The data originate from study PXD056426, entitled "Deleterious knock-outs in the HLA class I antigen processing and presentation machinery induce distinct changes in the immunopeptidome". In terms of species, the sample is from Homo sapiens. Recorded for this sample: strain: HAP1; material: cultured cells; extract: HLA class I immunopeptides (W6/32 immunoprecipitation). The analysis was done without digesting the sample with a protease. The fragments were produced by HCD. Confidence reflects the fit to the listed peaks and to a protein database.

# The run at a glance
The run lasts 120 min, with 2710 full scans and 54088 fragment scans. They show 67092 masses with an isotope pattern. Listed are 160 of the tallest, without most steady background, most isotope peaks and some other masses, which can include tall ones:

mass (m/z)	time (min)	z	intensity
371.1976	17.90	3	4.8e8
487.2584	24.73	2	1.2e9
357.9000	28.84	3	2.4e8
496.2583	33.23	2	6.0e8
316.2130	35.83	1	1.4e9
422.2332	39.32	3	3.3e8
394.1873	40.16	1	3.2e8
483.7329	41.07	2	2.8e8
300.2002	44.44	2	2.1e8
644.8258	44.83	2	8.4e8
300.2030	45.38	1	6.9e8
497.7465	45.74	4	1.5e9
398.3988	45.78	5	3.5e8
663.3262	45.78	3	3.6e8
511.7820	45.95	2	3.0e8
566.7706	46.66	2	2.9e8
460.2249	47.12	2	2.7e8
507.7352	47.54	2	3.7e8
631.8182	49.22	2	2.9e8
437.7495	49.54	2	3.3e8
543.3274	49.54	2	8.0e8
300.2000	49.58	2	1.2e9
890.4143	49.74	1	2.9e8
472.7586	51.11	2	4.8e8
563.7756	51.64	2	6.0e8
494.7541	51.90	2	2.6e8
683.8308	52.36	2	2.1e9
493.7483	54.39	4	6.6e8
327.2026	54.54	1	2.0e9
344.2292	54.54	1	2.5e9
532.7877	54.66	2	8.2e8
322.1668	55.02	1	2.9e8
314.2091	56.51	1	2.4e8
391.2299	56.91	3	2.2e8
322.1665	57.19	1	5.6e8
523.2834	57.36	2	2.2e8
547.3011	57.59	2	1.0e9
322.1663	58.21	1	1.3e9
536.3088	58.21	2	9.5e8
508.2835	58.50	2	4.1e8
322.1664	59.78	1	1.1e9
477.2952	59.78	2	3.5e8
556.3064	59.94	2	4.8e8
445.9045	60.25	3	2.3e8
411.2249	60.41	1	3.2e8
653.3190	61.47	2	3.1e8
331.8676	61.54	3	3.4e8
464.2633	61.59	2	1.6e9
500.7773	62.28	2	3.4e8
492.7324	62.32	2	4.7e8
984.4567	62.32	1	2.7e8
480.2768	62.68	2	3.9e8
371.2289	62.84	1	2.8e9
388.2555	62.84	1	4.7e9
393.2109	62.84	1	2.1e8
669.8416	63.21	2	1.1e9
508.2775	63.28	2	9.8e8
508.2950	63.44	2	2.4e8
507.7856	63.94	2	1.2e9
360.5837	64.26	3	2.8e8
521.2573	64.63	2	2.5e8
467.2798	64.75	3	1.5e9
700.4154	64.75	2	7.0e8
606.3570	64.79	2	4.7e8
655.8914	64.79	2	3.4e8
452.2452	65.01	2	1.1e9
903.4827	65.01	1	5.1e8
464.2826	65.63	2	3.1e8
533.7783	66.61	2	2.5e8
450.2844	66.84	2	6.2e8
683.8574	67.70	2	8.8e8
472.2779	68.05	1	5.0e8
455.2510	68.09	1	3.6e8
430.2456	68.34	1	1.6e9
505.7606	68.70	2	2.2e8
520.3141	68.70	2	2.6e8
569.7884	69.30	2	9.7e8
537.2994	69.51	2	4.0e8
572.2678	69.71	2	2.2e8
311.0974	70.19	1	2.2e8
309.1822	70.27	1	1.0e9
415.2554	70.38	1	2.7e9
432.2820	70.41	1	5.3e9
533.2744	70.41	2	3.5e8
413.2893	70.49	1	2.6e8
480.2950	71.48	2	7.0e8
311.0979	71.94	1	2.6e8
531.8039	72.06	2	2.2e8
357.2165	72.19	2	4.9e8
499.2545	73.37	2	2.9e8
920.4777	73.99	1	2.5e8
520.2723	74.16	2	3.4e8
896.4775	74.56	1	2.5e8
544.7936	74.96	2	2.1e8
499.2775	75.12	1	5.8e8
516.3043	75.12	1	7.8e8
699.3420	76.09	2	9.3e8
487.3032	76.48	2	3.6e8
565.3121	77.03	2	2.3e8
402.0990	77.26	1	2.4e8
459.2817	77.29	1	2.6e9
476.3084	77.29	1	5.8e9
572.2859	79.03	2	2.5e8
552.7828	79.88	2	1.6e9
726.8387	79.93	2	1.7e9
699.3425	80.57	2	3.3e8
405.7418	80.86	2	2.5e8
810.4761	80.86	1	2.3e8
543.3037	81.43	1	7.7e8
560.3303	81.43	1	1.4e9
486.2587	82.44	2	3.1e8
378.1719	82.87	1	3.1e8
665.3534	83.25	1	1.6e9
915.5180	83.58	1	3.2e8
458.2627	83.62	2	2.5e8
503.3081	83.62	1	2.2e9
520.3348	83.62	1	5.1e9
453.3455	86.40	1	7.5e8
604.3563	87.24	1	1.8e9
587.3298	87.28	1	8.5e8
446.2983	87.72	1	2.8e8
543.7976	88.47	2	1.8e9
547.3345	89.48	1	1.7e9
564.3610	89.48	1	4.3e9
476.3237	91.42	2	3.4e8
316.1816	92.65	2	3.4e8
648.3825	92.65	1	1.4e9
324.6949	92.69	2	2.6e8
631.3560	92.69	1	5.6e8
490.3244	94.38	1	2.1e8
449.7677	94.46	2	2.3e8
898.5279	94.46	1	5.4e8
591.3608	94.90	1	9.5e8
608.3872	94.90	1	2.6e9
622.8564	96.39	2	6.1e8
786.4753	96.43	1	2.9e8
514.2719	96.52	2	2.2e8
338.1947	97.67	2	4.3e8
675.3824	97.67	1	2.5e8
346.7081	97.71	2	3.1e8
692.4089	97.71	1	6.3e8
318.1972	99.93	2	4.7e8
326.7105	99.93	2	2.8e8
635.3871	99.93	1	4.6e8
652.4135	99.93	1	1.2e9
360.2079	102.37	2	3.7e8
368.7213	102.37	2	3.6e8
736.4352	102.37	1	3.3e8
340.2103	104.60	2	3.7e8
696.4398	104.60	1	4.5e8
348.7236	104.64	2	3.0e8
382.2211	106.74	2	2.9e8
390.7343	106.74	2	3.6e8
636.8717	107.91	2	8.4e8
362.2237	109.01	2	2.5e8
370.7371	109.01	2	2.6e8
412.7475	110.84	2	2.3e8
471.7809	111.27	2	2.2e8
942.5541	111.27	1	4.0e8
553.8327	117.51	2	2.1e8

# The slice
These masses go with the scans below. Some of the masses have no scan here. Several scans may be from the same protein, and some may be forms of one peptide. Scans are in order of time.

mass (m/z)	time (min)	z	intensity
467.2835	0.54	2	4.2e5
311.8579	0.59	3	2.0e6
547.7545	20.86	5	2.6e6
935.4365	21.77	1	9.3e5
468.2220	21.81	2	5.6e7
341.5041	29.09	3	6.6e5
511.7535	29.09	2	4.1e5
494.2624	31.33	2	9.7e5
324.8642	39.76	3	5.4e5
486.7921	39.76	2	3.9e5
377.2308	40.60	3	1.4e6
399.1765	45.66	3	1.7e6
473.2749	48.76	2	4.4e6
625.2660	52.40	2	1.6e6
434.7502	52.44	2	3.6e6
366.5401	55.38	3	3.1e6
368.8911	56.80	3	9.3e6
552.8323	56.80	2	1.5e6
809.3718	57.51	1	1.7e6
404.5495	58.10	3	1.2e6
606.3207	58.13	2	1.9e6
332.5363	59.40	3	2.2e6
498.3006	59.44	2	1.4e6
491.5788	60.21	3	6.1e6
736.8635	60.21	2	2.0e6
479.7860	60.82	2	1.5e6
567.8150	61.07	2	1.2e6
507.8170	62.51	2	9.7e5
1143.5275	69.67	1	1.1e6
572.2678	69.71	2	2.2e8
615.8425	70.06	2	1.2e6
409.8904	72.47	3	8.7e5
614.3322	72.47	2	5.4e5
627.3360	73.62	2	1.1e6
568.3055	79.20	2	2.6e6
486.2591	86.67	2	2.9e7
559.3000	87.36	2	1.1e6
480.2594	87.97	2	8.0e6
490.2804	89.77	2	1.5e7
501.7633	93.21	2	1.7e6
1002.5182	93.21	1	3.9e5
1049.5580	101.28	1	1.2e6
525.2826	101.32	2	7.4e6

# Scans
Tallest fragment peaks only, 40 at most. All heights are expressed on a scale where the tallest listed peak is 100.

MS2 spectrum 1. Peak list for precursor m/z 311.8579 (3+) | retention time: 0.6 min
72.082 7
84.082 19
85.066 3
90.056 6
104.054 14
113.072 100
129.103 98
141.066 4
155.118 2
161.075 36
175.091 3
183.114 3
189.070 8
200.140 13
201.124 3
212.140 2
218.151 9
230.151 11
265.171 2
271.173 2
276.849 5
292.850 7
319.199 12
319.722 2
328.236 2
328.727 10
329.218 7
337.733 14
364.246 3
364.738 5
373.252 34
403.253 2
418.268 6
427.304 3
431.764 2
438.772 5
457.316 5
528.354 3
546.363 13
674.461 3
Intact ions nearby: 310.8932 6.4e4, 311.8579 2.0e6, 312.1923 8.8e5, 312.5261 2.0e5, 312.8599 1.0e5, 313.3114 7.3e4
Assignment: GMAKKVTKA
Chance of being right: 99%
Protein: Histone H1.10 (H1-10, Q92522)
What each peak is: 161.08: a2, 373.25: y7++, 84.08: Imm-K-NH3, 337.73: y6++, 104.05: Imm-M, 546.36: y5, 200.14: y2-H2O, 319.20: y3, 230.15: internal TK, 328.73: y6-H2O++, 218.15: y2, 189.07: b2, 329.22: y6-NH3++, 292.85: y8+++, 72.08: Imm-V, 418.27: y4, 90.06: y1, 364.74: y7-NH3++, 457.32: internal KKVT, 438.77: y8++, 364.25: y7-H2O++, 427.30: internal AKKV, 528.35: y5-H2O, 674.46: y6, 201.12: y2-NH3, 212.14: internal TK-H2O, 328.24: internal AKK, 265.17: y5-NH3++

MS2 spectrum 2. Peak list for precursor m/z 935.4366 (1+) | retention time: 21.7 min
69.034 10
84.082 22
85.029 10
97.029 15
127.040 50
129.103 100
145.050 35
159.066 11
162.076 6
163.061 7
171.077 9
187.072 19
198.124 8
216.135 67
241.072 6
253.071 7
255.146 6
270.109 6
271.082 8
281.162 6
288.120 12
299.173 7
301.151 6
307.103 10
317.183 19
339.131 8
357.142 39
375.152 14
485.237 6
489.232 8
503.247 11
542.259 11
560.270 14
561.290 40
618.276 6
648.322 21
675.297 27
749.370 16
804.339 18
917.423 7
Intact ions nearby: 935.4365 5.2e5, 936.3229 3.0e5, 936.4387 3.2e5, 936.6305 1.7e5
Assignment: GETSKGDEL
Chance of being right: 99%
Protein: Zinc finger MYM-type protein 3 (ZMYM3, Q14202)
What each peak is: 561.29: y5, 357.14: b4-H2O, 675.30: b7, 84.08: Imm-K-NH3, 648.32: y6, 317.18: internal TSK, 187.07: b2, 804.34: b8, 749.37: y7, 375.15: b4, 560.27: b6, 288.12: b3, 503.25: b5, 542.26: b6-H2O, 917.42: precursor-H2O, 299.17: internal TSK-H2O, 301.15: internal KGD, 485.24: b5-H2O

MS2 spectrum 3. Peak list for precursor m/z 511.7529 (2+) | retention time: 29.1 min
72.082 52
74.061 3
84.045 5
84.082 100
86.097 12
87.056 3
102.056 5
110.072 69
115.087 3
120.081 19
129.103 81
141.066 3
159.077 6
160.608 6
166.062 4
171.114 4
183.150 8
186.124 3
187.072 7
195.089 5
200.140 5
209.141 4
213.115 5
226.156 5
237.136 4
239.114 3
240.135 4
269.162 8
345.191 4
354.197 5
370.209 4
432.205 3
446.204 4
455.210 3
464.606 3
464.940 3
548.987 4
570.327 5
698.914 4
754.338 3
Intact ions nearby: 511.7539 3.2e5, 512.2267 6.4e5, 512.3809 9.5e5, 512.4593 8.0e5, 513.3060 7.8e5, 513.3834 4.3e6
Assignment: GEEHTVTHL
Chance of being right: 99%
Protein: Tyrosine-protein phosphatase non-receptor type 3 (PTPN3, P26045)
What each peak is: 110.07: Imm-H, 72.08: Imm-V, 86.10: Imm-L/I, 269.16: y2, 187.07: b2, 159.08: a2, 354.20: y6++, 84.05: Imm-E-H2O, 102.06: Imm-E, 570.33: y5, 370.21: y3, 345.19: y6-H2O++, 446.20: b8++, 74.06: Imm-T, 754.34: b7

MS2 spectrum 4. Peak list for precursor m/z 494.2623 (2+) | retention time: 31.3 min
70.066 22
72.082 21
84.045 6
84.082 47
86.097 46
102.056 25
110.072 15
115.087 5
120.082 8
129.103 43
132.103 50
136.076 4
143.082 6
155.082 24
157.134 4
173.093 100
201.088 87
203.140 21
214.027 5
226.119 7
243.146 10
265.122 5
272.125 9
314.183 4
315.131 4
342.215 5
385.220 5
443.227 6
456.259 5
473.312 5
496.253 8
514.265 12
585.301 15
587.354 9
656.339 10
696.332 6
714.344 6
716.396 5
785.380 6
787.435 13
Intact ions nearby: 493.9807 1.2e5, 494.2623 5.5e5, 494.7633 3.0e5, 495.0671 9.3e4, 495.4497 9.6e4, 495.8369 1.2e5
Assignment: AEAENKAAAL
Chance of being right: 99%
Protein: ATP-dependent RNA helicase DHX30 (DHX30, Q7L2E3)
What each peak is: 173.09: a2, 201.09: b2, 132.10: y1, 84.08: Imm-K-NH3, 86.10: Imm-L/I, 102.06: Imm-E, 203.14: y2, 787.44: y8, 243.15: internal NK, 587.35: y6, 272.13: b3, 443.23: internal AENK, 785.38: b8, 714.34: b7, 143.08: internal AA, 696.33: b7-H2O, 84.05: Imm-E-H2O, 473.31: y5, 115.09: internal AA-CO, 385.22: y8-H2O++, 716.40: y7, 342.22: internal KAAA, 314.18: internal NKA, 315.13: internal AEN

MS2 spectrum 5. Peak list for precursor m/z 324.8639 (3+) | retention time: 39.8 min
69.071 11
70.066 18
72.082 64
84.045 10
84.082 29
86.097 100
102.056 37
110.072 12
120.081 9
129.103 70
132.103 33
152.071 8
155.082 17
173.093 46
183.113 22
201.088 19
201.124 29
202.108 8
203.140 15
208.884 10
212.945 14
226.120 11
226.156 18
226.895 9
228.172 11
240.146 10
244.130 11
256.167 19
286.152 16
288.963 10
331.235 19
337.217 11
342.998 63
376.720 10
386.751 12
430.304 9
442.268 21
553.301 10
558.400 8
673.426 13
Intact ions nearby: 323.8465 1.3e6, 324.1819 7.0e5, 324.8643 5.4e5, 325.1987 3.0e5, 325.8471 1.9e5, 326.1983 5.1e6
Assignment: AEVDKVKAL
Chance of being right: 99%
Protein: ATP-dependent RNA helicase DHX30 (DHX30, Q7L2E3)
What each peak is: 86.10: Imm-L/I, 72.08: Imm-V, 173.09: a2, 102.06: Imm-E, 132.10: y1, 84.08: Imm-K-NH3, 442.27: y8-H2O++, 331.24: y3, 201.09: b2, 203.14: y2, 673.43: y6, 386.75: y7++, 228.17: internal KV, 337.22: y6++, 244.13: internal DK, 376.72: b7-H2O++, 84.05: Imm-E-H2O, 430.30: y4, 558.40: y5

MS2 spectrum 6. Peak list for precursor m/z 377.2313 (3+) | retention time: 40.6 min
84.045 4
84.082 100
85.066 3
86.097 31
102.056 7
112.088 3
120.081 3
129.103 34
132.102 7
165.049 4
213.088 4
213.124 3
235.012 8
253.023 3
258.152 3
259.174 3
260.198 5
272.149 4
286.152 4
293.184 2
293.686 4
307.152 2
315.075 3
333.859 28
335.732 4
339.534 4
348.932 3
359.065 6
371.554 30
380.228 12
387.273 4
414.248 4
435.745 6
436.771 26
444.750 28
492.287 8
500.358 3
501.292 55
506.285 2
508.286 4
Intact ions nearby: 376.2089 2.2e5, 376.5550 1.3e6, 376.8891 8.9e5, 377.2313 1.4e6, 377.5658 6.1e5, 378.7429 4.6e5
Assignment: KETRDLVRL
Chance of being right: 99%
Protein: Outer dynein arm-docking complex subunit 2 (ODAD2, Q5T2S8)
What each peak is: 84.08: Imm-K-NH3, 501.29: y8++, 86.10: Imm-L/I, 371.55: precursor-NH3+++, 436.77: y7++, 492.29: y8-H2O++, 102.06: Imm-E, 132.10: y1, 84.05: Imm-E-H2O, 387.27: y3, 500.36: y4, 258.15: b4++, 112.09: Imm-R-NH3, 307.15: b5-NH3++

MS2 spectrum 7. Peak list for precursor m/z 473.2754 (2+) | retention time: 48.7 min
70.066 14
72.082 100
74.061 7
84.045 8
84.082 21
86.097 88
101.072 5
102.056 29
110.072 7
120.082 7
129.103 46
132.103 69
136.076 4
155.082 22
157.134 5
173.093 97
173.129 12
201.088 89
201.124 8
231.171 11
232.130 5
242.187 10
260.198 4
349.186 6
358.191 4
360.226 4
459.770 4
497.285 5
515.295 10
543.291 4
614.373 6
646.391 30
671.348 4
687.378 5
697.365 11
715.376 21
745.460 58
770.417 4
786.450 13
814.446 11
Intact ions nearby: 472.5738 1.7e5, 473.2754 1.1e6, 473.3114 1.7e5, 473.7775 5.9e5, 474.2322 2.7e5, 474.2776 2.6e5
Assignment: AEVSRATVL
Chance of being right: 99%
Protein: General transcription factor II-I repeat domain-containing protein 1 (GTF2IRD1, Q9UHL9)
What each peak is: 72.08: Imm-V, 173.09: a2, 201.09: b2, 86.10: Imm-L/I, 132.10: y1, 745.46: y7, 646.39: y6, 102.06: Imm-E, 715.38: b7, 786.45: a8, 173.13: internal TV-CO, 231.17: y2, 697.37: b7-H2O, 814.45: b8, 515.30: a5, 84.05: Imm-E-H2O, 201.12: internal TV, 74.06: Imm-T, 349.19: b7-H2O++, 687.38: a7, 543.29: b5, 358.19: b7++

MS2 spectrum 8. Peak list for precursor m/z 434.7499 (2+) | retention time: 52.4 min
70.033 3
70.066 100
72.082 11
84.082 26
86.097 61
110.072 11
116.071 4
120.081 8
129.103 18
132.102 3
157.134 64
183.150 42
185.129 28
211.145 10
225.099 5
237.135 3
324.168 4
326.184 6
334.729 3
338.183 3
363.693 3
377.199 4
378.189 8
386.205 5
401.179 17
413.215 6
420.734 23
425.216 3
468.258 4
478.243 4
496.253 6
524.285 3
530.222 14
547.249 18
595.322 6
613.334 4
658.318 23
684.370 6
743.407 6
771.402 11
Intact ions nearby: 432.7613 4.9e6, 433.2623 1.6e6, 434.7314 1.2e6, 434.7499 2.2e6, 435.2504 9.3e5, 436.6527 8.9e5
Assignment: ALASISHVA
Chance of being right: 99%
Protein: DNA mismatch repair protein Mlh1 (MLH1, P40692)
What each peak is: 157.13: a2, 86.10: Imm-L/I, 185.13: b2, 72.08: Imm-V, 110.07: Imm-H, 684.37: y7, 595.32: y6-H2O, 413.22: y4, 326.18: y3, 324.17: internal SHV, 613.33: y6, 425.22: internal SISH, 338.18: internal ISH

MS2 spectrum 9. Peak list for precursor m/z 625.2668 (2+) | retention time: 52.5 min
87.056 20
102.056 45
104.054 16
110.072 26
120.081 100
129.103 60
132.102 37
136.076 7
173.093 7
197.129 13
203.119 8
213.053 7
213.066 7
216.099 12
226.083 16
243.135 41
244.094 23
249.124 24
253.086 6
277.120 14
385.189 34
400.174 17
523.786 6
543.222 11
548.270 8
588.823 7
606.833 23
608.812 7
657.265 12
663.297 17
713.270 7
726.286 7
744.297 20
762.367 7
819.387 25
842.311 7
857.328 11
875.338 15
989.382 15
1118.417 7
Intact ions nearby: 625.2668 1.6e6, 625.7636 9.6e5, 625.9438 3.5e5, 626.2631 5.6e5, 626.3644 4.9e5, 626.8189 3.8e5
Assignment: FEEHNSMNEL
Chance of being right: 99%
Protein: Nucleolar and spindle-associated protein 1 (NUSAP1, Q9BXS6)
What each peak is: 120.08: Imm-F, 102.06: Imm-E, 243.14: y2-H2O, 132.10: y1, 110.07: Imm-H, 249.12: a2, 244.09: internal NE, 744.30: b6, 87.06: Imm-N, 104.05: Imm-M, 226.08: internal NE-H2O, 875.34: b7, 989.38: b8, 277.12: b2, 216.10: internal NE-CO, 657.27: b5, 543.22: b4, 857.33: b7-H2O, 1118.42: b9, 726.29: b6-H2O

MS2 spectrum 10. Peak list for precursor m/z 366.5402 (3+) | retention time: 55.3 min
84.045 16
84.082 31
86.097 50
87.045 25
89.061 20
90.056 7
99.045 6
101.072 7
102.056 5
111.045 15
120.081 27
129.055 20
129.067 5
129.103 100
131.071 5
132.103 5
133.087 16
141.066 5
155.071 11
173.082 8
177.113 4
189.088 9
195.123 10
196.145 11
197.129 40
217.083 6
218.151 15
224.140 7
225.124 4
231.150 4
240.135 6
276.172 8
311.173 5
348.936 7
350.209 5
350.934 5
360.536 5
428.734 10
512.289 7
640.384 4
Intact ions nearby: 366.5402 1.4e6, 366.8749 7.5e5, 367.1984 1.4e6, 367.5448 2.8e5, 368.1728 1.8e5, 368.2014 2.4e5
Assignment: QLSEKFFKA
Chance of being right: 99%
Protein: DNA topoisomerase 2-beta (TOP2B, Q02880)
What each peak is: 86.10: Imm-L/I, 84.08: Imm-K-NH3, 120.08: Imm-F, 84.05: Imm-E-H2O, 218.15: y2, 428.73: y7++, 90.06: y1, 101.07: a1, 224.14: b2-H2O, 512.29: y4, 360.54: precursor-H2O+++, 102.06: Imm-E, 311.17: b3-H2O, 225.12: b2-NH3, 640.38: y5

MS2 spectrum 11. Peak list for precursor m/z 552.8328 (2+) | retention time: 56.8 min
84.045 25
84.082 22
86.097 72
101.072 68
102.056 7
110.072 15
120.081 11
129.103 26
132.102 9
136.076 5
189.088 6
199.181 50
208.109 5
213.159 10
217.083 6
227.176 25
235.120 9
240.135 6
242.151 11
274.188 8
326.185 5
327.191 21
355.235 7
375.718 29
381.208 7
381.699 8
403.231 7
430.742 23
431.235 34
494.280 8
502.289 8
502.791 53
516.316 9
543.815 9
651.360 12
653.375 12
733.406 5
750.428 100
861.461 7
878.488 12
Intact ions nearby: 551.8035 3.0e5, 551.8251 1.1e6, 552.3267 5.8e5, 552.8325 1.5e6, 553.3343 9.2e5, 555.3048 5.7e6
Assignment: LLQPHLERV
Chance of being right: 99%
Protein: DEP domain-containing protein 1A (DEPDC1, Q5TB30)
What each peak is: 750.43: y6, 86.10: Imm-L/I, 101.07: Imm-Q, 199.18: a2, 431.24: y7-NH3++, 375.72: y6++, 84.05: Imm-E-H2O, 227.18: b2, 430.74: y7-H2O++, 327.19: y5++, 110.07: Imm-H, 653.38: y5, 878.49: y7, 242.15: internal LQ, 235.12: internal PH, 516.32: y4, 274.19: y2, 102.06: Imm-E, 355.24: b3, 861.46: y7-NH3, 403.23: y3, 733.41: y6-NH3

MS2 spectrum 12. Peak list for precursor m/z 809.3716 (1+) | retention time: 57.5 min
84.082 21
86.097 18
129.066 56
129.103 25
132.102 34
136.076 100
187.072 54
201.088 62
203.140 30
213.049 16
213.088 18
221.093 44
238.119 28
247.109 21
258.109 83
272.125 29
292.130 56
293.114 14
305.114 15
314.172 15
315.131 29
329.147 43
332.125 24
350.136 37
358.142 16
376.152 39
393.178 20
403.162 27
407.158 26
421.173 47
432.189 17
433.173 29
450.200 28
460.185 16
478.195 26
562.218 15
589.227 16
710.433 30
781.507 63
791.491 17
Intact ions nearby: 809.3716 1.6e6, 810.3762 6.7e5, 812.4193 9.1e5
Assignment: GEYGAEAL
Chance of being right: 99%
Protein: Hemoglobin subunit alpha (HBA1, P69905) (or a close relative)
What each peak is: 136.08: Imm-Y, 258.11: internal GAE, 292.13: internal YGA, 187.07: b2, 421.17: internal EYGA, 329.15: internal GAEA, 350.14: b3, 132.10: y1, 203.14: y2, 272.13: internal AEA, 450.20: a5, 478.20: b5, 407.16: b4, 86.10: Imm-L/I, 589.23: b6-H2O, 460.19: b5-H2O, 314.17: y3-H2O

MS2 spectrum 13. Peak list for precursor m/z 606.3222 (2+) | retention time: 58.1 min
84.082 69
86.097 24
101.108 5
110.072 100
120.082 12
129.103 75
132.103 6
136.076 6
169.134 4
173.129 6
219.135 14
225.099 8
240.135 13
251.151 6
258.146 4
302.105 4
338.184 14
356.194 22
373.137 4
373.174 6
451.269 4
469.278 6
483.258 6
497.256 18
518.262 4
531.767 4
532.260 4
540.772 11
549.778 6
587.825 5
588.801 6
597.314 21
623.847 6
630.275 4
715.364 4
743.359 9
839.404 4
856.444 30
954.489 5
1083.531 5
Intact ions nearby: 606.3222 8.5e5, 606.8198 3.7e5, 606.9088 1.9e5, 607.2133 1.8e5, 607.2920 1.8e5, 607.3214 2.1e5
Assignment: KEDQEILHSL
Chance of being right: 99%
Protein: Erythroid differentiation-related factor 1 (EDRF1, Q3B7T1)
What each peak is: 110.07: Imm-H, 84.08: Imm-K-NH3, 856.44: b7, 86.10: Imm-L/I, 356.19: y3, 597.31: precursor-H2O++, 497.26: b8++, 219.14: y2, 338.18: y3-H2O, 240.14: b2-H2O, 540.77: b9++, 743.36: b6, 225.10: internal HS, 132.10: y1, 251.15: internal LH, 469.28: y4, 373.17: b3, 954.49: y8, 101.11: a1, 1083.53: y9, 258.15: b2, 531.77: b9-H2O++, 715.36: a6, 630.28: b5, 451.27: y4-H2O, 373.14: internal EDQ, 532.26: b9-NH3++

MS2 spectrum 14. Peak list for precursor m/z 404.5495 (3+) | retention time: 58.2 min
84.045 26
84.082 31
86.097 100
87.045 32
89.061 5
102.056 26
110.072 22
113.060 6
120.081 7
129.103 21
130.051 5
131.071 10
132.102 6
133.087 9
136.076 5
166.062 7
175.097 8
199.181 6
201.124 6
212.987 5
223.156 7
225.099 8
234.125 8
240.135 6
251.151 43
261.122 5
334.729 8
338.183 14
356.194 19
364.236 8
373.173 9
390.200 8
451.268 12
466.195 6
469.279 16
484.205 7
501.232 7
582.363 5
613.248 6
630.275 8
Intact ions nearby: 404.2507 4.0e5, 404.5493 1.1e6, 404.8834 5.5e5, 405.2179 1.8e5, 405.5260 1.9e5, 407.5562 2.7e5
Same neutral mass as scan 13, in a different charge state and at about the same time. Recurring here: that scan's b3, b5, y1, y3 and y4.
Assignment: KEDQEILHSL
Chance of being right: 99%
Protein: Erythroid differentiation-related factor 1 (EDRF1, Q3B7T1)
What each peak is: 86.10: Imm-L/I, 251.15: internal LH, 84.08: Imm-K-NH3, 102.06: Imm-E, 84.05: Imm-E-H2O, 110.07: Imm-H, 356.19: y3, 469.28: y4, 338.18: y3-H2O, 451.27: y4-H2O, 373.17: b3, 630.28: b5, 364.24: internal ILH, 225.10: internal HS, 501.23: b4, 484.21: b4-NH3, 223.16: internal LH-CO, 240.14: b2-H2O, 613.25: b5-NH3, 132.10: y1, 201.12: y2-H2O, 582.36: y5

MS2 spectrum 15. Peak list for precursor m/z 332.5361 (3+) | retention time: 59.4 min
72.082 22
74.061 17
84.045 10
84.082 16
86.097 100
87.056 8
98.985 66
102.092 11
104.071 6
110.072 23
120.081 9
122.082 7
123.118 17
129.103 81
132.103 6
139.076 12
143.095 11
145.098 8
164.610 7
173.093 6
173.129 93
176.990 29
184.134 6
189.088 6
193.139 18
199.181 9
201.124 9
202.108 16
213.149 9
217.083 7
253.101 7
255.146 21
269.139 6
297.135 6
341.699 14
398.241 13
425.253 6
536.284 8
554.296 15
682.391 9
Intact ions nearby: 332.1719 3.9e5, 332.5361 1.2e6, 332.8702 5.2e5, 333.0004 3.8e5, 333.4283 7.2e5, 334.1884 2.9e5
Assignment: SLLKEGIHV
Chance of being right: 99%
Protein: 2-oxoglutarate dehydrogenase-like, mitochondrial (OGDHL, Q9ULD0)
What each peak is: 86.10: Imm-L/I, 173.13: a2, 110.07: Imm-H, 72.08: Imm-V, 255.15: y2, 84.08: Imm-K-NH3, 554.30: y5, 341.70: y6++, 398.24: y7++, 84.05: Imm-E-H2O, 682.39: y6, 201.12: b2, 536.28: y5-H2O, 425.25: y4

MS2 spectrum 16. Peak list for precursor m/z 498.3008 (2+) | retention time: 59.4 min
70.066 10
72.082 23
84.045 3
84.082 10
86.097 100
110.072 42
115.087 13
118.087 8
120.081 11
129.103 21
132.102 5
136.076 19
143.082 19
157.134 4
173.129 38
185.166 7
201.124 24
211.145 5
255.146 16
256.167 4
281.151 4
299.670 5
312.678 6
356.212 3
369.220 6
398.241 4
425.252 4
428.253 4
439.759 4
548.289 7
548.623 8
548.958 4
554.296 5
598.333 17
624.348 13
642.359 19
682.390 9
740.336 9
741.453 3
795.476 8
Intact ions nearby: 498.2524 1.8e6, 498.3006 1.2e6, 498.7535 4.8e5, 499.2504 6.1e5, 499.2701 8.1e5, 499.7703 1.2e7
Same neutral mass as scan 15, at another charge and at about the same time. Shared peaks include scan 15's b2, y2, y4, y5, y6 and y7++.
Assignment: SLLKEGIHV
Chance of being right: 99%
Protein: 2-oxoglutarate dehydrogenase-like, mitochondrial (OGDHL, Q9ULD0)
What each peak is: 86.10: Imm-L/I, 110.07: Imm-H, 173.13: a2, 201.12: b2, 72.08: Imm-V, 255.15: y2, 84.08: Imm-K-NH3, 682.39: y6, 795.48: y7, 118.09: y1, 554.30: y5, 398.24: y7++, 439.76: b8++, 428.25: internal LKEG, 425.25: y4, 84.05: Imm-E-H2O, 741.45: b7

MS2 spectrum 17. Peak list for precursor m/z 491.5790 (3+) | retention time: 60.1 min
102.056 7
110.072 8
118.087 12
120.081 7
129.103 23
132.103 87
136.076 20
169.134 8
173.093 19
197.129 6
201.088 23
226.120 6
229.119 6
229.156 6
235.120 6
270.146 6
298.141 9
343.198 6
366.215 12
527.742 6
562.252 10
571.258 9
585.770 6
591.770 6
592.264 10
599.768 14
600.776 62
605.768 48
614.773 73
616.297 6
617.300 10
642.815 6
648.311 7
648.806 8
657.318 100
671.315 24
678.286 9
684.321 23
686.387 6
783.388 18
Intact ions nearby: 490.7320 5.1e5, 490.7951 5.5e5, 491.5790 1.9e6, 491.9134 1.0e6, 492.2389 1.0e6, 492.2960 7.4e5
Assignment: RENYDRGYSSLL
Chance of being right: 90%
Protein: Probable ATP-dependent RNA helicase DDX5 (DDX5, P17844)
What each peak is: 132.10: y1, 614.77: b10++, 605.77: b10-H2O++, 671.32: b11++, 136.08: Imm-Y, 562.25: b9-H2O++, 571.26: b9++, 678.29: b5, 102.06: Imm-E, 527.74: b8++

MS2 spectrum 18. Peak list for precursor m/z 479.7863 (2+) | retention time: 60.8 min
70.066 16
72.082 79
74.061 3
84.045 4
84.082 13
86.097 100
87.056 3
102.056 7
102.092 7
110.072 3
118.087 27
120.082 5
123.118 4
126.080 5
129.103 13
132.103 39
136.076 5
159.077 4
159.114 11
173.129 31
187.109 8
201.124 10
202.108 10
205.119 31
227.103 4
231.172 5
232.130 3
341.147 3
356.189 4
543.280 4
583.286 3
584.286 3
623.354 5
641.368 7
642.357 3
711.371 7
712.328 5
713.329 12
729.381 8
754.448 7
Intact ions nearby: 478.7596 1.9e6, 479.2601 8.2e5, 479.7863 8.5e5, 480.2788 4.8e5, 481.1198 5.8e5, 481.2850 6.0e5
Assignment: KKEGPTLSV
Chance of being right: 65%
What each peak is: 86.10: Imm-L/I, 72.08: Imm-V, 205.12: y2, 173.13: internal LS-CO, 118.09: y1, 70.07: Imm-P, 84.08: Imm-K-NH3, 201.12: internal LS, 187.11: y2-H2O, 102.06: Imm-E, 641.37: b6, 754.45: b7, 623.35: b6-H2O, 84.05: Imm-E-H2O, 74.06: Imm-T

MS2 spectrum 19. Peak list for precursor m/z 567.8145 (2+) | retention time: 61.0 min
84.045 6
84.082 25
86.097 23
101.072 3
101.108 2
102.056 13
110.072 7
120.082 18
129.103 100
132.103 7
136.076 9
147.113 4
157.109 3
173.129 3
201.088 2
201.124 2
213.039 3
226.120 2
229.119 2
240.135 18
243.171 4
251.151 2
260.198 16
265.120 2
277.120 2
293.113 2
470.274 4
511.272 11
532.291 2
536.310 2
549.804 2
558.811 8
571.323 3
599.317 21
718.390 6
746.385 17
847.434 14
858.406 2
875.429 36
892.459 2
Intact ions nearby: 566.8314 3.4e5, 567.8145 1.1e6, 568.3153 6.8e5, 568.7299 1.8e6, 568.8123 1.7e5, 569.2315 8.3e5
Assignment: RELAEFEKL
Chance of being right: 98%
Protein: Thialysine N-epsilon-acetyltransferase (SAT2, Q96F10)
What each peak is: 875.43: b7, 84.08: Imm-K-NH3, 86.10: Imm-L/I, 599.32: b5, 120.08: Imm-F, 746.39: b6, 260.20: y2, 847.43: a7, 102.06: Imm-E, 558.81: precursor-H2O++, 132.10: y1, 84.05: Imm-E-H2O, 718.39: a6, 243.17: y2-NH3, 470.27: b4, 571.32: a5, 536.31: y4, 201.09: internal AE, 858.41: b7-NH3, 277.12: internal EF, 101.11: Imm-K

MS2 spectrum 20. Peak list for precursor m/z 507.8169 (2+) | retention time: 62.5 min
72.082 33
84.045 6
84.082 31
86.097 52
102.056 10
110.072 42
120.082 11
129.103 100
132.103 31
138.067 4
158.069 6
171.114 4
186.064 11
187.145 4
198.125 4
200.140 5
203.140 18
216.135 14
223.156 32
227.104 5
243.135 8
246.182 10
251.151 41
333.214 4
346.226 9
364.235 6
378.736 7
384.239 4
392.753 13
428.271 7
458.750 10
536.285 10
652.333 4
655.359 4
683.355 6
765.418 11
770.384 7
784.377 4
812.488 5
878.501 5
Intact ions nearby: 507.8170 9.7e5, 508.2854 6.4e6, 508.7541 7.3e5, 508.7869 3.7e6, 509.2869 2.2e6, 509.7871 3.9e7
Assignment: KLDKDIVAL
Chance of being right: 60%
Protein: DNA topoisomerase 2-beta (TOP2B, Q02880), if the peptide is right
What each peak is: 86.10: Imm-L/I, 72.08: Imm-V, 84.08: Imm-K-NH3, 132.10: y1, 203.14: y2, 812.49: b7
Likely interfering peptide: HLIGDFSKV (2+), giving 246.18: y2, 251.15: b2, 333.21: y3, 364.24: b3, 536.29: b5, 652.33: y6, 683.36: b6, 765.42: y7, 770.38: b7, 878.50: y8

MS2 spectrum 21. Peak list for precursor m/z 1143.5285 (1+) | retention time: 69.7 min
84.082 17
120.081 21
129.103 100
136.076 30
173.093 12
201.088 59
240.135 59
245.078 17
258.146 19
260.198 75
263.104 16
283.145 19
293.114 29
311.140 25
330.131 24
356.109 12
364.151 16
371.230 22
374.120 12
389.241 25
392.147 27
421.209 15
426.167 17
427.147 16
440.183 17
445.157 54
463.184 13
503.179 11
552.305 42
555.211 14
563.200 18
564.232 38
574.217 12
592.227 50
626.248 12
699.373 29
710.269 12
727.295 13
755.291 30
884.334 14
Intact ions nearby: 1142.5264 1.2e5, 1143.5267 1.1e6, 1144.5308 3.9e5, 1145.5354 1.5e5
Assignment: AEEDFYEKL
Chance of being right: 99%
Protein: DNA replication licensing factor MCM7 (MCM7, P33993)
What each peak is: 260.20: y2, 201.09: b2, 240.14: internal EK-H2O, 445.16: b4, 592.23: b5, 552.31: y4, 564.23: a5, 755.29: b6, 136.08: Imm-Y, 699.37: y5, 293.11: internal YE, 392.15: internal EDF, 389.24: y3, 311.14: internal FY, 330.13: b3, 371.23: y3-H2O, 120.08: Imm-F, 258.15: internal EK, 283.15: internal FY-CO, 245.08: internal ED, 426.17: internal DFY, 440.18: internal FYE, 84.08: Imm-K-NH3, 263.10: internal DF, 427.15: b4-H2O, 421.21: internal YEK, 555.21: internal EDFY, 884.33: b7, 727.30: a6, 574.22: b5-H2O, 173.09: a2, 374.12: internal EED, 356.11: internal EED-H2O

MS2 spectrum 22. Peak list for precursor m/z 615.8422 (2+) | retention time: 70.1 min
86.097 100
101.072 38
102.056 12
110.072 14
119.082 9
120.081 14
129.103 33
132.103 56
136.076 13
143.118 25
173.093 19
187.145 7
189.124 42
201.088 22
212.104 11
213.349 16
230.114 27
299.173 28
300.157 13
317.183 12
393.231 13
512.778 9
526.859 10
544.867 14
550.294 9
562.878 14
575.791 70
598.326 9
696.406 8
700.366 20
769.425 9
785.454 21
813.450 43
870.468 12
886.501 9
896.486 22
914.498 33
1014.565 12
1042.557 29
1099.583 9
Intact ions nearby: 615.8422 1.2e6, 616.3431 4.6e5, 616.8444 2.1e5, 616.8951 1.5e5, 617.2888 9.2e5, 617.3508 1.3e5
Assignment: AEIRETLTQGL
Chance of being right: 98%
Protein: Lanosterol synthase (LSS, P48449)
What each peak is: 86.10: Imm-L/I, 132.10: y1, 813.45: b7, 189.12: y2, 101.07: Imm-Q, 914.50: b8, 1042.56: b9, 299.17: y3-H2O, 230.11: internal TQ, 896.49: b8-H2O, 201.09: b2, 785.45: a7, 700.37: b6, 173.09: a2, 102.06: Imm-E, 317.18: y3, 1014.57: a9, 212.10: internal TQ-H2O, 1099.58: b10, 550.29: b10++, 512.78: b9-H2O++, 886.50: a8

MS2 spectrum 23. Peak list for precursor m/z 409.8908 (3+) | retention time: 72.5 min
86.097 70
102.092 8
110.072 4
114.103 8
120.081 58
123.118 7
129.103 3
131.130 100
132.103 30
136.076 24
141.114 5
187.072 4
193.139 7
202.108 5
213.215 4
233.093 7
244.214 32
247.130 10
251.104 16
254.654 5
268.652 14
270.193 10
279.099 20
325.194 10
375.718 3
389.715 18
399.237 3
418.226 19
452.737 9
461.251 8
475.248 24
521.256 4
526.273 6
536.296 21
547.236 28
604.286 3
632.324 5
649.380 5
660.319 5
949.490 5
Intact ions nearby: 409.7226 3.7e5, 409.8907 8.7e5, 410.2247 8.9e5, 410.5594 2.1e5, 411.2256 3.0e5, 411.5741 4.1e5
Assignment: RELHLEGNFL
Chance of being right: 99%
Protein: Leucine-rich repeat-containing protein 20 (LRRC20, Q8TCA0)
What each peak is: 86.10: Imm-L/I, 120.08: Imm-F, 132.10: y1, 475.25: b8++, 536.30: b4, 418.23: b7++, 389.72: b6++, 268.65: b4++, 325.19: b5++, 649.38: b5, 949.49: b8, 187.07: internal EG, 110.07: Imm-H, 399.24: b3

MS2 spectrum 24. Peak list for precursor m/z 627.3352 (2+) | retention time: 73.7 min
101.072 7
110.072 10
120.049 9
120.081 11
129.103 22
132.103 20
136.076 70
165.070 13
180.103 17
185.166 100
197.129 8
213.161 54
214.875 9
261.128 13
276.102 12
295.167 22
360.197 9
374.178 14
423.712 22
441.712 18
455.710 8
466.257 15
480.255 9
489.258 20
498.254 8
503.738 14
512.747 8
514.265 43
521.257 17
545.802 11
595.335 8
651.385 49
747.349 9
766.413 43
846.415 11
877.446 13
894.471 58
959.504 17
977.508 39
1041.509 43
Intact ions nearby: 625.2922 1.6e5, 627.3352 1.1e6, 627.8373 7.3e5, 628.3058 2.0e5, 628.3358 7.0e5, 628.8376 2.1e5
Assignment: VLM(ox)QDSRLYL
Chance of being right: 99%
Protein: Cyclin-dependent kinase 1 (CDK1, P06493)
What each peak is: 185.17: a2, 136.08: Imm-Y, 894.47: y7, 213.16: b2, 651.39: y5, 1041.51: y8, 766.41: y6, 977.51: y8-CH4SO, 295.17: y2, 423.71: b7++, 489.26: y8-CH4SO++, 132.10: y1, 959.50: b8, 521.26: y8++, 877.45: y7-NH3, 261.13: internal LM(ox), 276.10: internal M(ox)Q, 846.42: b7, 360.20: b3, 480.26: b8++, 512.75: y8-NH3++, 595.34: precursor-CH4SO++, 101.07: Imm-Q

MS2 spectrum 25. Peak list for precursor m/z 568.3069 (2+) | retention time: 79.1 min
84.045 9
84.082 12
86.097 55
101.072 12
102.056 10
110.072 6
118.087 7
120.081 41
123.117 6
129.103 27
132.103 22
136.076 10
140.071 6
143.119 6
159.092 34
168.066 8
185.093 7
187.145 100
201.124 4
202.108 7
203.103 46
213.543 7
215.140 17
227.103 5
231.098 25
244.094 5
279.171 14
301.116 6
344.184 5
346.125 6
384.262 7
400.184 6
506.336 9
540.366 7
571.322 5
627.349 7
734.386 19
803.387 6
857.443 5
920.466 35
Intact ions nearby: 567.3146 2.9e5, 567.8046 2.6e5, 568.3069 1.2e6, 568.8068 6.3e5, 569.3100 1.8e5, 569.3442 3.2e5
Assignment: TEDQGVKVFL
Chance of being right: 99%
Protein: Ran-binding protein 3 (RANBP3, Q9H6Z4)
What each peak is: 86.10: Imm-L/I, 203.10: a2, 120.08: Imm-F, 231.10: b2, 132.10: y1, 279.17: y2, 101.07: Imm-Q, 84.08: Imm-K-NH3, 102.06: Imm-E, 84.05: Imm-E-H2O, 506.34: y4, 384.26: internal GVKV, 301.12: internal DQG, 400.18: internal DQGV, 346.13: b3, 857.44: b8
Likely interfering peptide: TLWYRAPEV (2+), giving 118.09: y1, 215.14: b2, 344.18: y3, 571.32: y5, 734.39: y6, 920.47: y7

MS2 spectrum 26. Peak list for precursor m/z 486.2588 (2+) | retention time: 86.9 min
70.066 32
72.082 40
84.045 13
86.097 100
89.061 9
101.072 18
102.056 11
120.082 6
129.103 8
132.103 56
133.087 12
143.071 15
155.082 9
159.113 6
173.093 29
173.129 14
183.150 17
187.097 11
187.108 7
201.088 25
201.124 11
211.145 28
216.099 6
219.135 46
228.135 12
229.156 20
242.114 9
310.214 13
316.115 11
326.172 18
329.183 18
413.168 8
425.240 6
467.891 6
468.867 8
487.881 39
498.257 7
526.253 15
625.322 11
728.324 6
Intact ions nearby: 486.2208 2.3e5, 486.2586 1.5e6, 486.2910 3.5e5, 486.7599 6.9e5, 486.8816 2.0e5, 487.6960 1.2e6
Assignment: AEDPLVQSL
Chance of being right: 99%
Protein: Lanosterol synthase (LSS, P48449)
What each peak is: 86.10: Imm-L/I, 132.10: y1, 219.14: y2, 72.08: Imm-V, 70.07: Imm-P, 173.09: a2, 211.15: internal PL, 201.09: b2, 101.07: Imm-Q, 329.18: y3-H2O, 326.17: internal DPL, 183.15: internal PL-CO, 526.25: b5, 310.21: internal PLV, 84.05: Imm-E-H2O, 228.14: internal VQ, 201.12: y2-H2O, 625.32: b6, 102.06: Imm-E, 316.12: b3, 413.17: b4, 498.26: a5, 216.10: internal QS, 425.24: internal DPLV

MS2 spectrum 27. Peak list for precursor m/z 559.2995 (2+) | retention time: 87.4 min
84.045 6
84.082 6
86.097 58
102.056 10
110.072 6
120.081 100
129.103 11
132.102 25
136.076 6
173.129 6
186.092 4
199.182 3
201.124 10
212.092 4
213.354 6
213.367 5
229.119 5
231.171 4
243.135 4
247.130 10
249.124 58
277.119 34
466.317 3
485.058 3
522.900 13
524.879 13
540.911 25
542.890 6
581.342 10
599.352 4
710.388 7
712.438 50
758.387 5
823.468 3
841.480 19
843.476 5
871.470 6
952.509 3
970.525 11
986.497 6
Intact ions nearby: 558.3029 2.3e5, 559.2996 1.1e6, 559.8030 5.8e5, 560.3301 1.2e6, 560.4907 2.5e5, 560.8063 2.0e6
Assignment: FEEPRVIDL
Chance of being right: 99%
Protein: Alpha-2-macroglobulin receptor-associated protein (LRPAP1, P30533)
What each peak is: 120.08: Imm-F, 249.12: a2, 86.10: Imm-L/I, 712.44: y6, 277.12: b2, 132.10: y1, 841.48: y7, 970.53: y8, 247.13: y2, 102.06: Imm-E, 581.34: internal PRVID, 986.50: b8, 84.05: Imm-E-H2O, 871.47: b7, 229.12: y2-H2O, 843.48: a7, 758.39: b6, 823.47: y7-H2O, 952.51: y8-H2O, 466.32: internal PRVI

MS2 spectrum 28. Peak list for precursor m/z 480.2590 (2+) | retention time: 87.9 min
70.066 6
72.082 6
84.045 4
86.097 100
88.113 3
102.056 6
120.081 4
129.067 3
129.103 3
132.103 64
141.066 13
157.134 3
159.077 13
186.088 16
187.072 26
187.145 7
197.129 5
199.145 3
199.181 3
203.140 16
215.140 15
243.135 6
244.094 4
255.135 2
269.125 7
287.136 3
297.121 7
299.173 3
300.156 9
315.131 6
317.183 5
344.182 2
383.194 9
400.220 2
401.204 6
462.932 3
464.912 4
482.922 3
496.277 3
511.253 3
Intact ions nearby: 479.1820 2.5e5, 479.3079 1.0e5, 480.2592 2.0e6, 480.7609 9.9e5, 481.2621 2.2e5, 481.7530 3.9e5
Assignment: GELTLEGGAL
Chance of being right: 99%
Protein: DNA replication licensing factor MCM7 (MCM7, P33993)
What each peak is: 86.10: Imm-L/I, 132.10: y1, 187.07: b2, 186.09: internal GGA, 203.14: y2, 215.14: internal LT, 159.08: a2, 383.19: b4-H2O, 300.16: b3, 187.15: internal LT-CO, 315.13: internal EGGA, 102.06: Imm-E, 401.20: b4, 243.14: internal EL, 197.13: internal LT-H2O, 317.18: y4, 244.09: internal EGG, 84.05: Imm-E-H2O, 129.07: internal GA, 299.17: y4-H2O, 496.28: b5-H2O, 344.18: internal ELT

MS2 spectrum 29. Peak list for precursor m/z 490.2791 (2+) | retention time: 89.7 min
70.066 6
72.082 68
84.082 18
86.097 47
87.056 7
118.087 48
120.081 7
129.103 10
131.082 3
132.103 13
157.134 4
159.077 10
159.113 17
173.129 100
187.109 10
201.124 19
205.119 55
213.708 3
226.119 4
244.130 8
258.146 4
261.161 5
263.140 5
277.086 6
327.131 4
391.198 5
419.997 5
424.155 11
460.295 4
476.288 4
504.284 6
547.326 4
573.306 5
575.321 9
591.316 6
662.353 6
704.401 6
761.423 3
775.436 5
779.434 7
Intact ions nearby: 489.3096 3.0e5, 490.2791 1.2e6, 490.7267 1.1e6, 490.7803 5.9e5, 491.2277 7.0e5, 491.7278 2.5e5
Assignment: SLDKFLASV
Chance of being right: 95%
Protein: Hemoglobin subunit alpha (HBA1, P69905) (or a close relative)
What each peak is: 173.13: a2, 72.08: Imm-V, 205.12: y2, 118.09: y1, 86.10: Imm-L/I, 201.12: b2, 84.08: Imm-K-NH3, 187.11: y2-H2O, 159.08: internal AS, 244.13: internal DK, 779.43: y7, 120.08: Imm-F, 504.28: internal LDKF, 591.32: b5, 704.40: b6, 775.44: b7, 391.20: internal DKF, 573.31: b5-H2O, 261.16: internal FL, 460.30: internal KFLA, 258.15: y3-H2O, 761.42: y7-H2O, 131.08: internal AS-CO

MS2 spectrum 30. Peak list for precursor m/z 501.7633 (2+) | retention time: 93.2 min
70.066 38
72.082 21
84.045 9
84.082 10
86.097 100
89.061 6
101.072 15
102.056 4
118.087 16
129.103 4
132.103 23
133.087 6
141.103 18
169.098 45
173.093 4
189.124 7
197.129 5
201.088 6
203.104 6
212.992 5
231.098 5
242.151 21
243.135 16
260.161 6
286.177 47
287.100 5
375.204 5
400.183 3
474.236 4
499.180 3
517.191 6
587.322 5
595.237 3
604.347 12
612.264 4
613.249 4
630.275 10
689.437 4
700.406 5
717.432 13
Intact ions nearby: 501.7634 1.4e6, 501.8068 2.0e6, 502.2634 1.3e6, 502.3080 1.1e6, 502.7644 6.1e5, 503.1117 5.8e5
Assignment: TEDGNILQL
Chance of being right: 99%
Protein: DNA mismatch repair protein Mlh1 (MLH1, P40692)
What each peak is: 86.10: Imm-L/I, 132.10: y1, 242.15: y2-H2O, 243.14: y2-NH3, 101.07: Imm-Q, 630.28: b6, 84.05: Imm-E-H2O, 203.10: a2, 517.19: b5, 260.16: y2, 287.10: internal DGN, 231.10: b2, 613.25: b6-NH3, 612.26: b6-H2O, 102.06: Imm-E, 400.18: internal DGNI, 499.18: b5-H2O

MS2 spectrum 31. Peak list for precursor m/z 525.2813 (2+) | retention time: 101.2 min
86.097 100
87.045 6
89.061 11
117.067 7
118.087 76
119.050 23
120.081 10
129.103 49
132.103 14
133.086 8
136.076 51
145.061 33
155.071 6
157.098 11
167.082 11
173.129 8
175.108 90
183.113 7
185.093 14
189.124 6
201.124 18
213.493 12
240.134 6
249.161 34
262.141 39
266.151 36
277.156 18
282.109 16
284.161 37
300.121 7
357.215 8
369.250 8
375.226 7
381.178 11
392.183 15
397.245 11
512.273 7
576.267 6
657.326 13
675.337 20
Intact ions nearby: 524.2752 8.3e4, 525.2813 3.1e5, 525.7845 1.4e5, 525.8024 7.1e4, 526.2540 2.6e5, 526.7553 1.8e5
Assignment: YLDPSVLSGV
Chance of being right: 99%
Protein: ADP-ribosylation factor-like protein 6-interacting protein 1 (ARL6IP1, Q15041)
What each peak is: 86.10: Imm-L/I, 175.11: y2, 118.09: y1, 136.08: Imm-Y, 262.14: y3, 284.16: internal PSV, 266.15: internal PSV-H2O, 249.16: a2, 145.06: internal SG, 675.34: b6, 201.12: internal LS, 277.16: b2, 282.11: internal DPS-H2O, 392.18: b3, 185.09: internal PS, 657.33: b6-H2O, 167.08: internal PS-H2O, 397.25: internal PSVL, 157.10: y2-H2O, 173.13: internal LS-CO, 357.22: y4-H2O, 300.12: internal DPS, 183.11: internal LS-H2O, 375.23: y4, 117.07: internal SG-CO, 576.27: b5

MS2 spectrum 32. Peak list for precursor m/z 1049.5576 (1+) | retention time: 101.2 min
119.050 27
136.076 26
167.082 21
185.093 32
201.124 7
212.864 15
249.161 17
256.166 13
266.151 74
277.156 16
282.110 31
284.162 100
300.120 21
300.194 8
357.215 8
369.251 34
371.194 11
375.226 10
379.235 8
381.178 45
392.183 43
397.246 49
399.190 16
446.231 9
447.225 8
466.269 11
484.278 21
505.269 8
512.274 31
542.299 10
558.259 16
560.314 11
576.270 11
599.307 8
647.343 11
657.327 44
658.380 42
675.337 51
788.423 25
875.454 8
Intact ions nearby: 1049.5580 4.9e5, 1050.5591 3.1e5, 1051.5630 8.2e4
The same neutral mass as scan 31, at another charge and at about the same time. Shared peaks include scan 31's b2, b3, b5, b6 and y4.
Assignment: YLDPSVLSGV
Chance of being right: 99%
Protein: ADP-ribosylation factor-like protein 6-interacting protein 1 (ARL6IP1, Q15041)
What each peak is: 284.16: internal PSV, 266.15: internal PSV-H2O, 675.34: b6, 397.25: internal PSVL, 657.33: b6-H2O, 392.18: b3, 658.38: y7, 282.11: internal DPS-H2O, 136.08: Imm-Y, 788.42: b7, 484.28: internal PSVLS, 300.12: internal DPS, 249.16: a2, 558.26: b5-H2O, 399.19: internal DPSV, 277.16: b2, 647.34: a6, 576.27: b5, 375.23: y4, 300.19: internal SVL, 357.22: y4-H2O, 875.45: b8

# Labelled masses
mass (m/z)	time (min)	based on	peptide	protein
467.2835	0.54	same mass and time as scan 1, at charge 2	GMAKKVTKA	H1-10
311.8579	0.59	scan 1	GMAKKVTKA	H1-10
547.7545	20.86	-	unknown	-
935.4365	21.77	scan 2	GETSKGDEL	ZMYM3
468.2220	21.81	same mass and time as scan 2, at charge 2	GETSKGDEL	ZMYM3
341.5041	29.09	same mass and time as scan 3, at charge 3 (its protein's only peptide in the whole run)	GEEHTVTHL	PTPN3 (rests on one peptide)
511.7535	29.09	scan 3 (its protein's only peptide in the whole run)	GEEHTVTHL	PTPN3 (rests on one peptide)
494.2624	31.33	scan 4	AEAENKAAAL	DHX30
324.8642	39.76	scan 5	AEVDKVKAL	DHX30
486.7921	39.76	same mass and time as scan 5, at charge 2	AEVDKVKAL	DHX30
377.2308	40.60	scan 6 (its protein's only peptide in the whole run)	KETRDLVRL	ODAD2 (rests on one peptide)
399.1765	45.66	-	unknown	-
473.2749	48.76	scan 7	AEVSRATVL	GTF2IRD1
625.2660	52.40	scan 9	FEEHNSMNEL	NUSAP1
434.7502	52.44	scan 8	ALASISHVA	MLH1
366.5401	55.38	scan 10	QLSEKFFKA	TOP2B
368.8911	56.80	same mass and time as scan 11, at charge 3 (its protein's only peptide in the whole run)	LLQPHLERV	DEPDC1 (rests on one peptide)
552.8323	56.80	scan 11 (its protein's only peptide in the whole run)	LLQPHLERV	DEPDC1 (rests on one peptide)
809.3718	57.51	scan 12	GEYGAEAL	HBA1 (or a close relative)
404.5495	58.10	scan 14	KEDQEILHSL	EDRF1
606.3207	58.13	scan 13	KEDQEILHSL	EDRF1
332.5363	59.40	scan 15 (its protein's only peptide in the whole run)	SLLKEGIHV	OGDHL (rests on one peptide)
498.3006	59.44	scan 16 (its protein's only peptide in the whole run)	SLLKEGIHV	OGDHL (rests on one peptide)
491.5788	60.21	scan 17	RENYDRGYSSLL	DDX5
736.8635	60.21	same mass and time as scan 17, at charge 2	RENYDRGYSSLL	DDX5
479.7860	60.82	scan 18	KKEGPTLSV (uncertain)	-
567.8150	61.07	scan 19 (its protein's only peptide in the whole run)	RELAEFEKL	SAT2 (rests on one peptide)
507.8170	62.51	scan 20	KLDKDIVAL (uncertain)	TOP2B, if the peptide is right
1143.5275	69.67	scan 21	AEEDFYEKL	MCM7
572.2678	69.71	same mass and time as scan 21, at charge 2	AEEDFYEKL	MCM7
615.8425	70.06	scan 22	AEIRETLTQGL	LSS
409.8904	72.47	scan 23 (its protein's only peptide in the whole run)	RELHLEGNFL	LRRC20 (rests on one peptide)
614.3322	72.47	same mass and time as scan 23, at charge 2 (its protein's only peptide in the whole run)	RELHLEGNFL	LRRC20 (rests on one peptide)
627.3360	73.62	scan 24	VLM(ox)QDSRLYL	CDK1
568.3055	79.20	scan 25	TEDQGVKVFL	RANBP3
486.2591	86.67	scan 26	AEDPLVQSL	LSS
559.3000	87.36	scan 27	FEEPRVIDL	LRPAP1
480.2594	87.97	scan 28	GELTLEGGAL	MCM7
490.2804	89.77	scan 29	SLDKFLASV	HBA1 (or a close relative)
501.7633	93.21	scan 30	TEDGNILQL	MLH1
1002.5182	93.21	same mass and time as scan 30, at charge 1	TEDGNILQL	MLH1
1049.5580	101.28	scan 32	YLDPSVLSGV	ARL6IP1
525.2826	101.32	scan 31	YLDPSVLSGV	ARL6IP1

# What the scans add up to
- Scans 4 and 5: 2 peptides of ATP-dependent RNA helicase DHX30 (DHX30, Q7L2E3). These scans cover residues 298-307 and 919-927 of its 1194 residues.
- Scans 8 and 30: 2 peptides of DNA mismatch repair protein Mlh1 (MLH1, P40692). These scans cover residues 103-111 and 735-743 of its 756 residues.
- Scans 12 and 29: 2 peptides of Hemoglobin subunit alpha (HBA1, P69905). These scans cover residues 23-30 and 125-133 of its 142 residues.
- Scans 21 and 28: 2 peptides of DNA replication licensing factor MCM7 (MCM7, P33993). These scans cover residues 328-336 and 425-434 of its 719 residues.
- Scans 22 and 26: 2 peptides of Lanosterol synthase (LSS, P48449). These scans cover residues 251-259 and 554-564 of its 732 residues.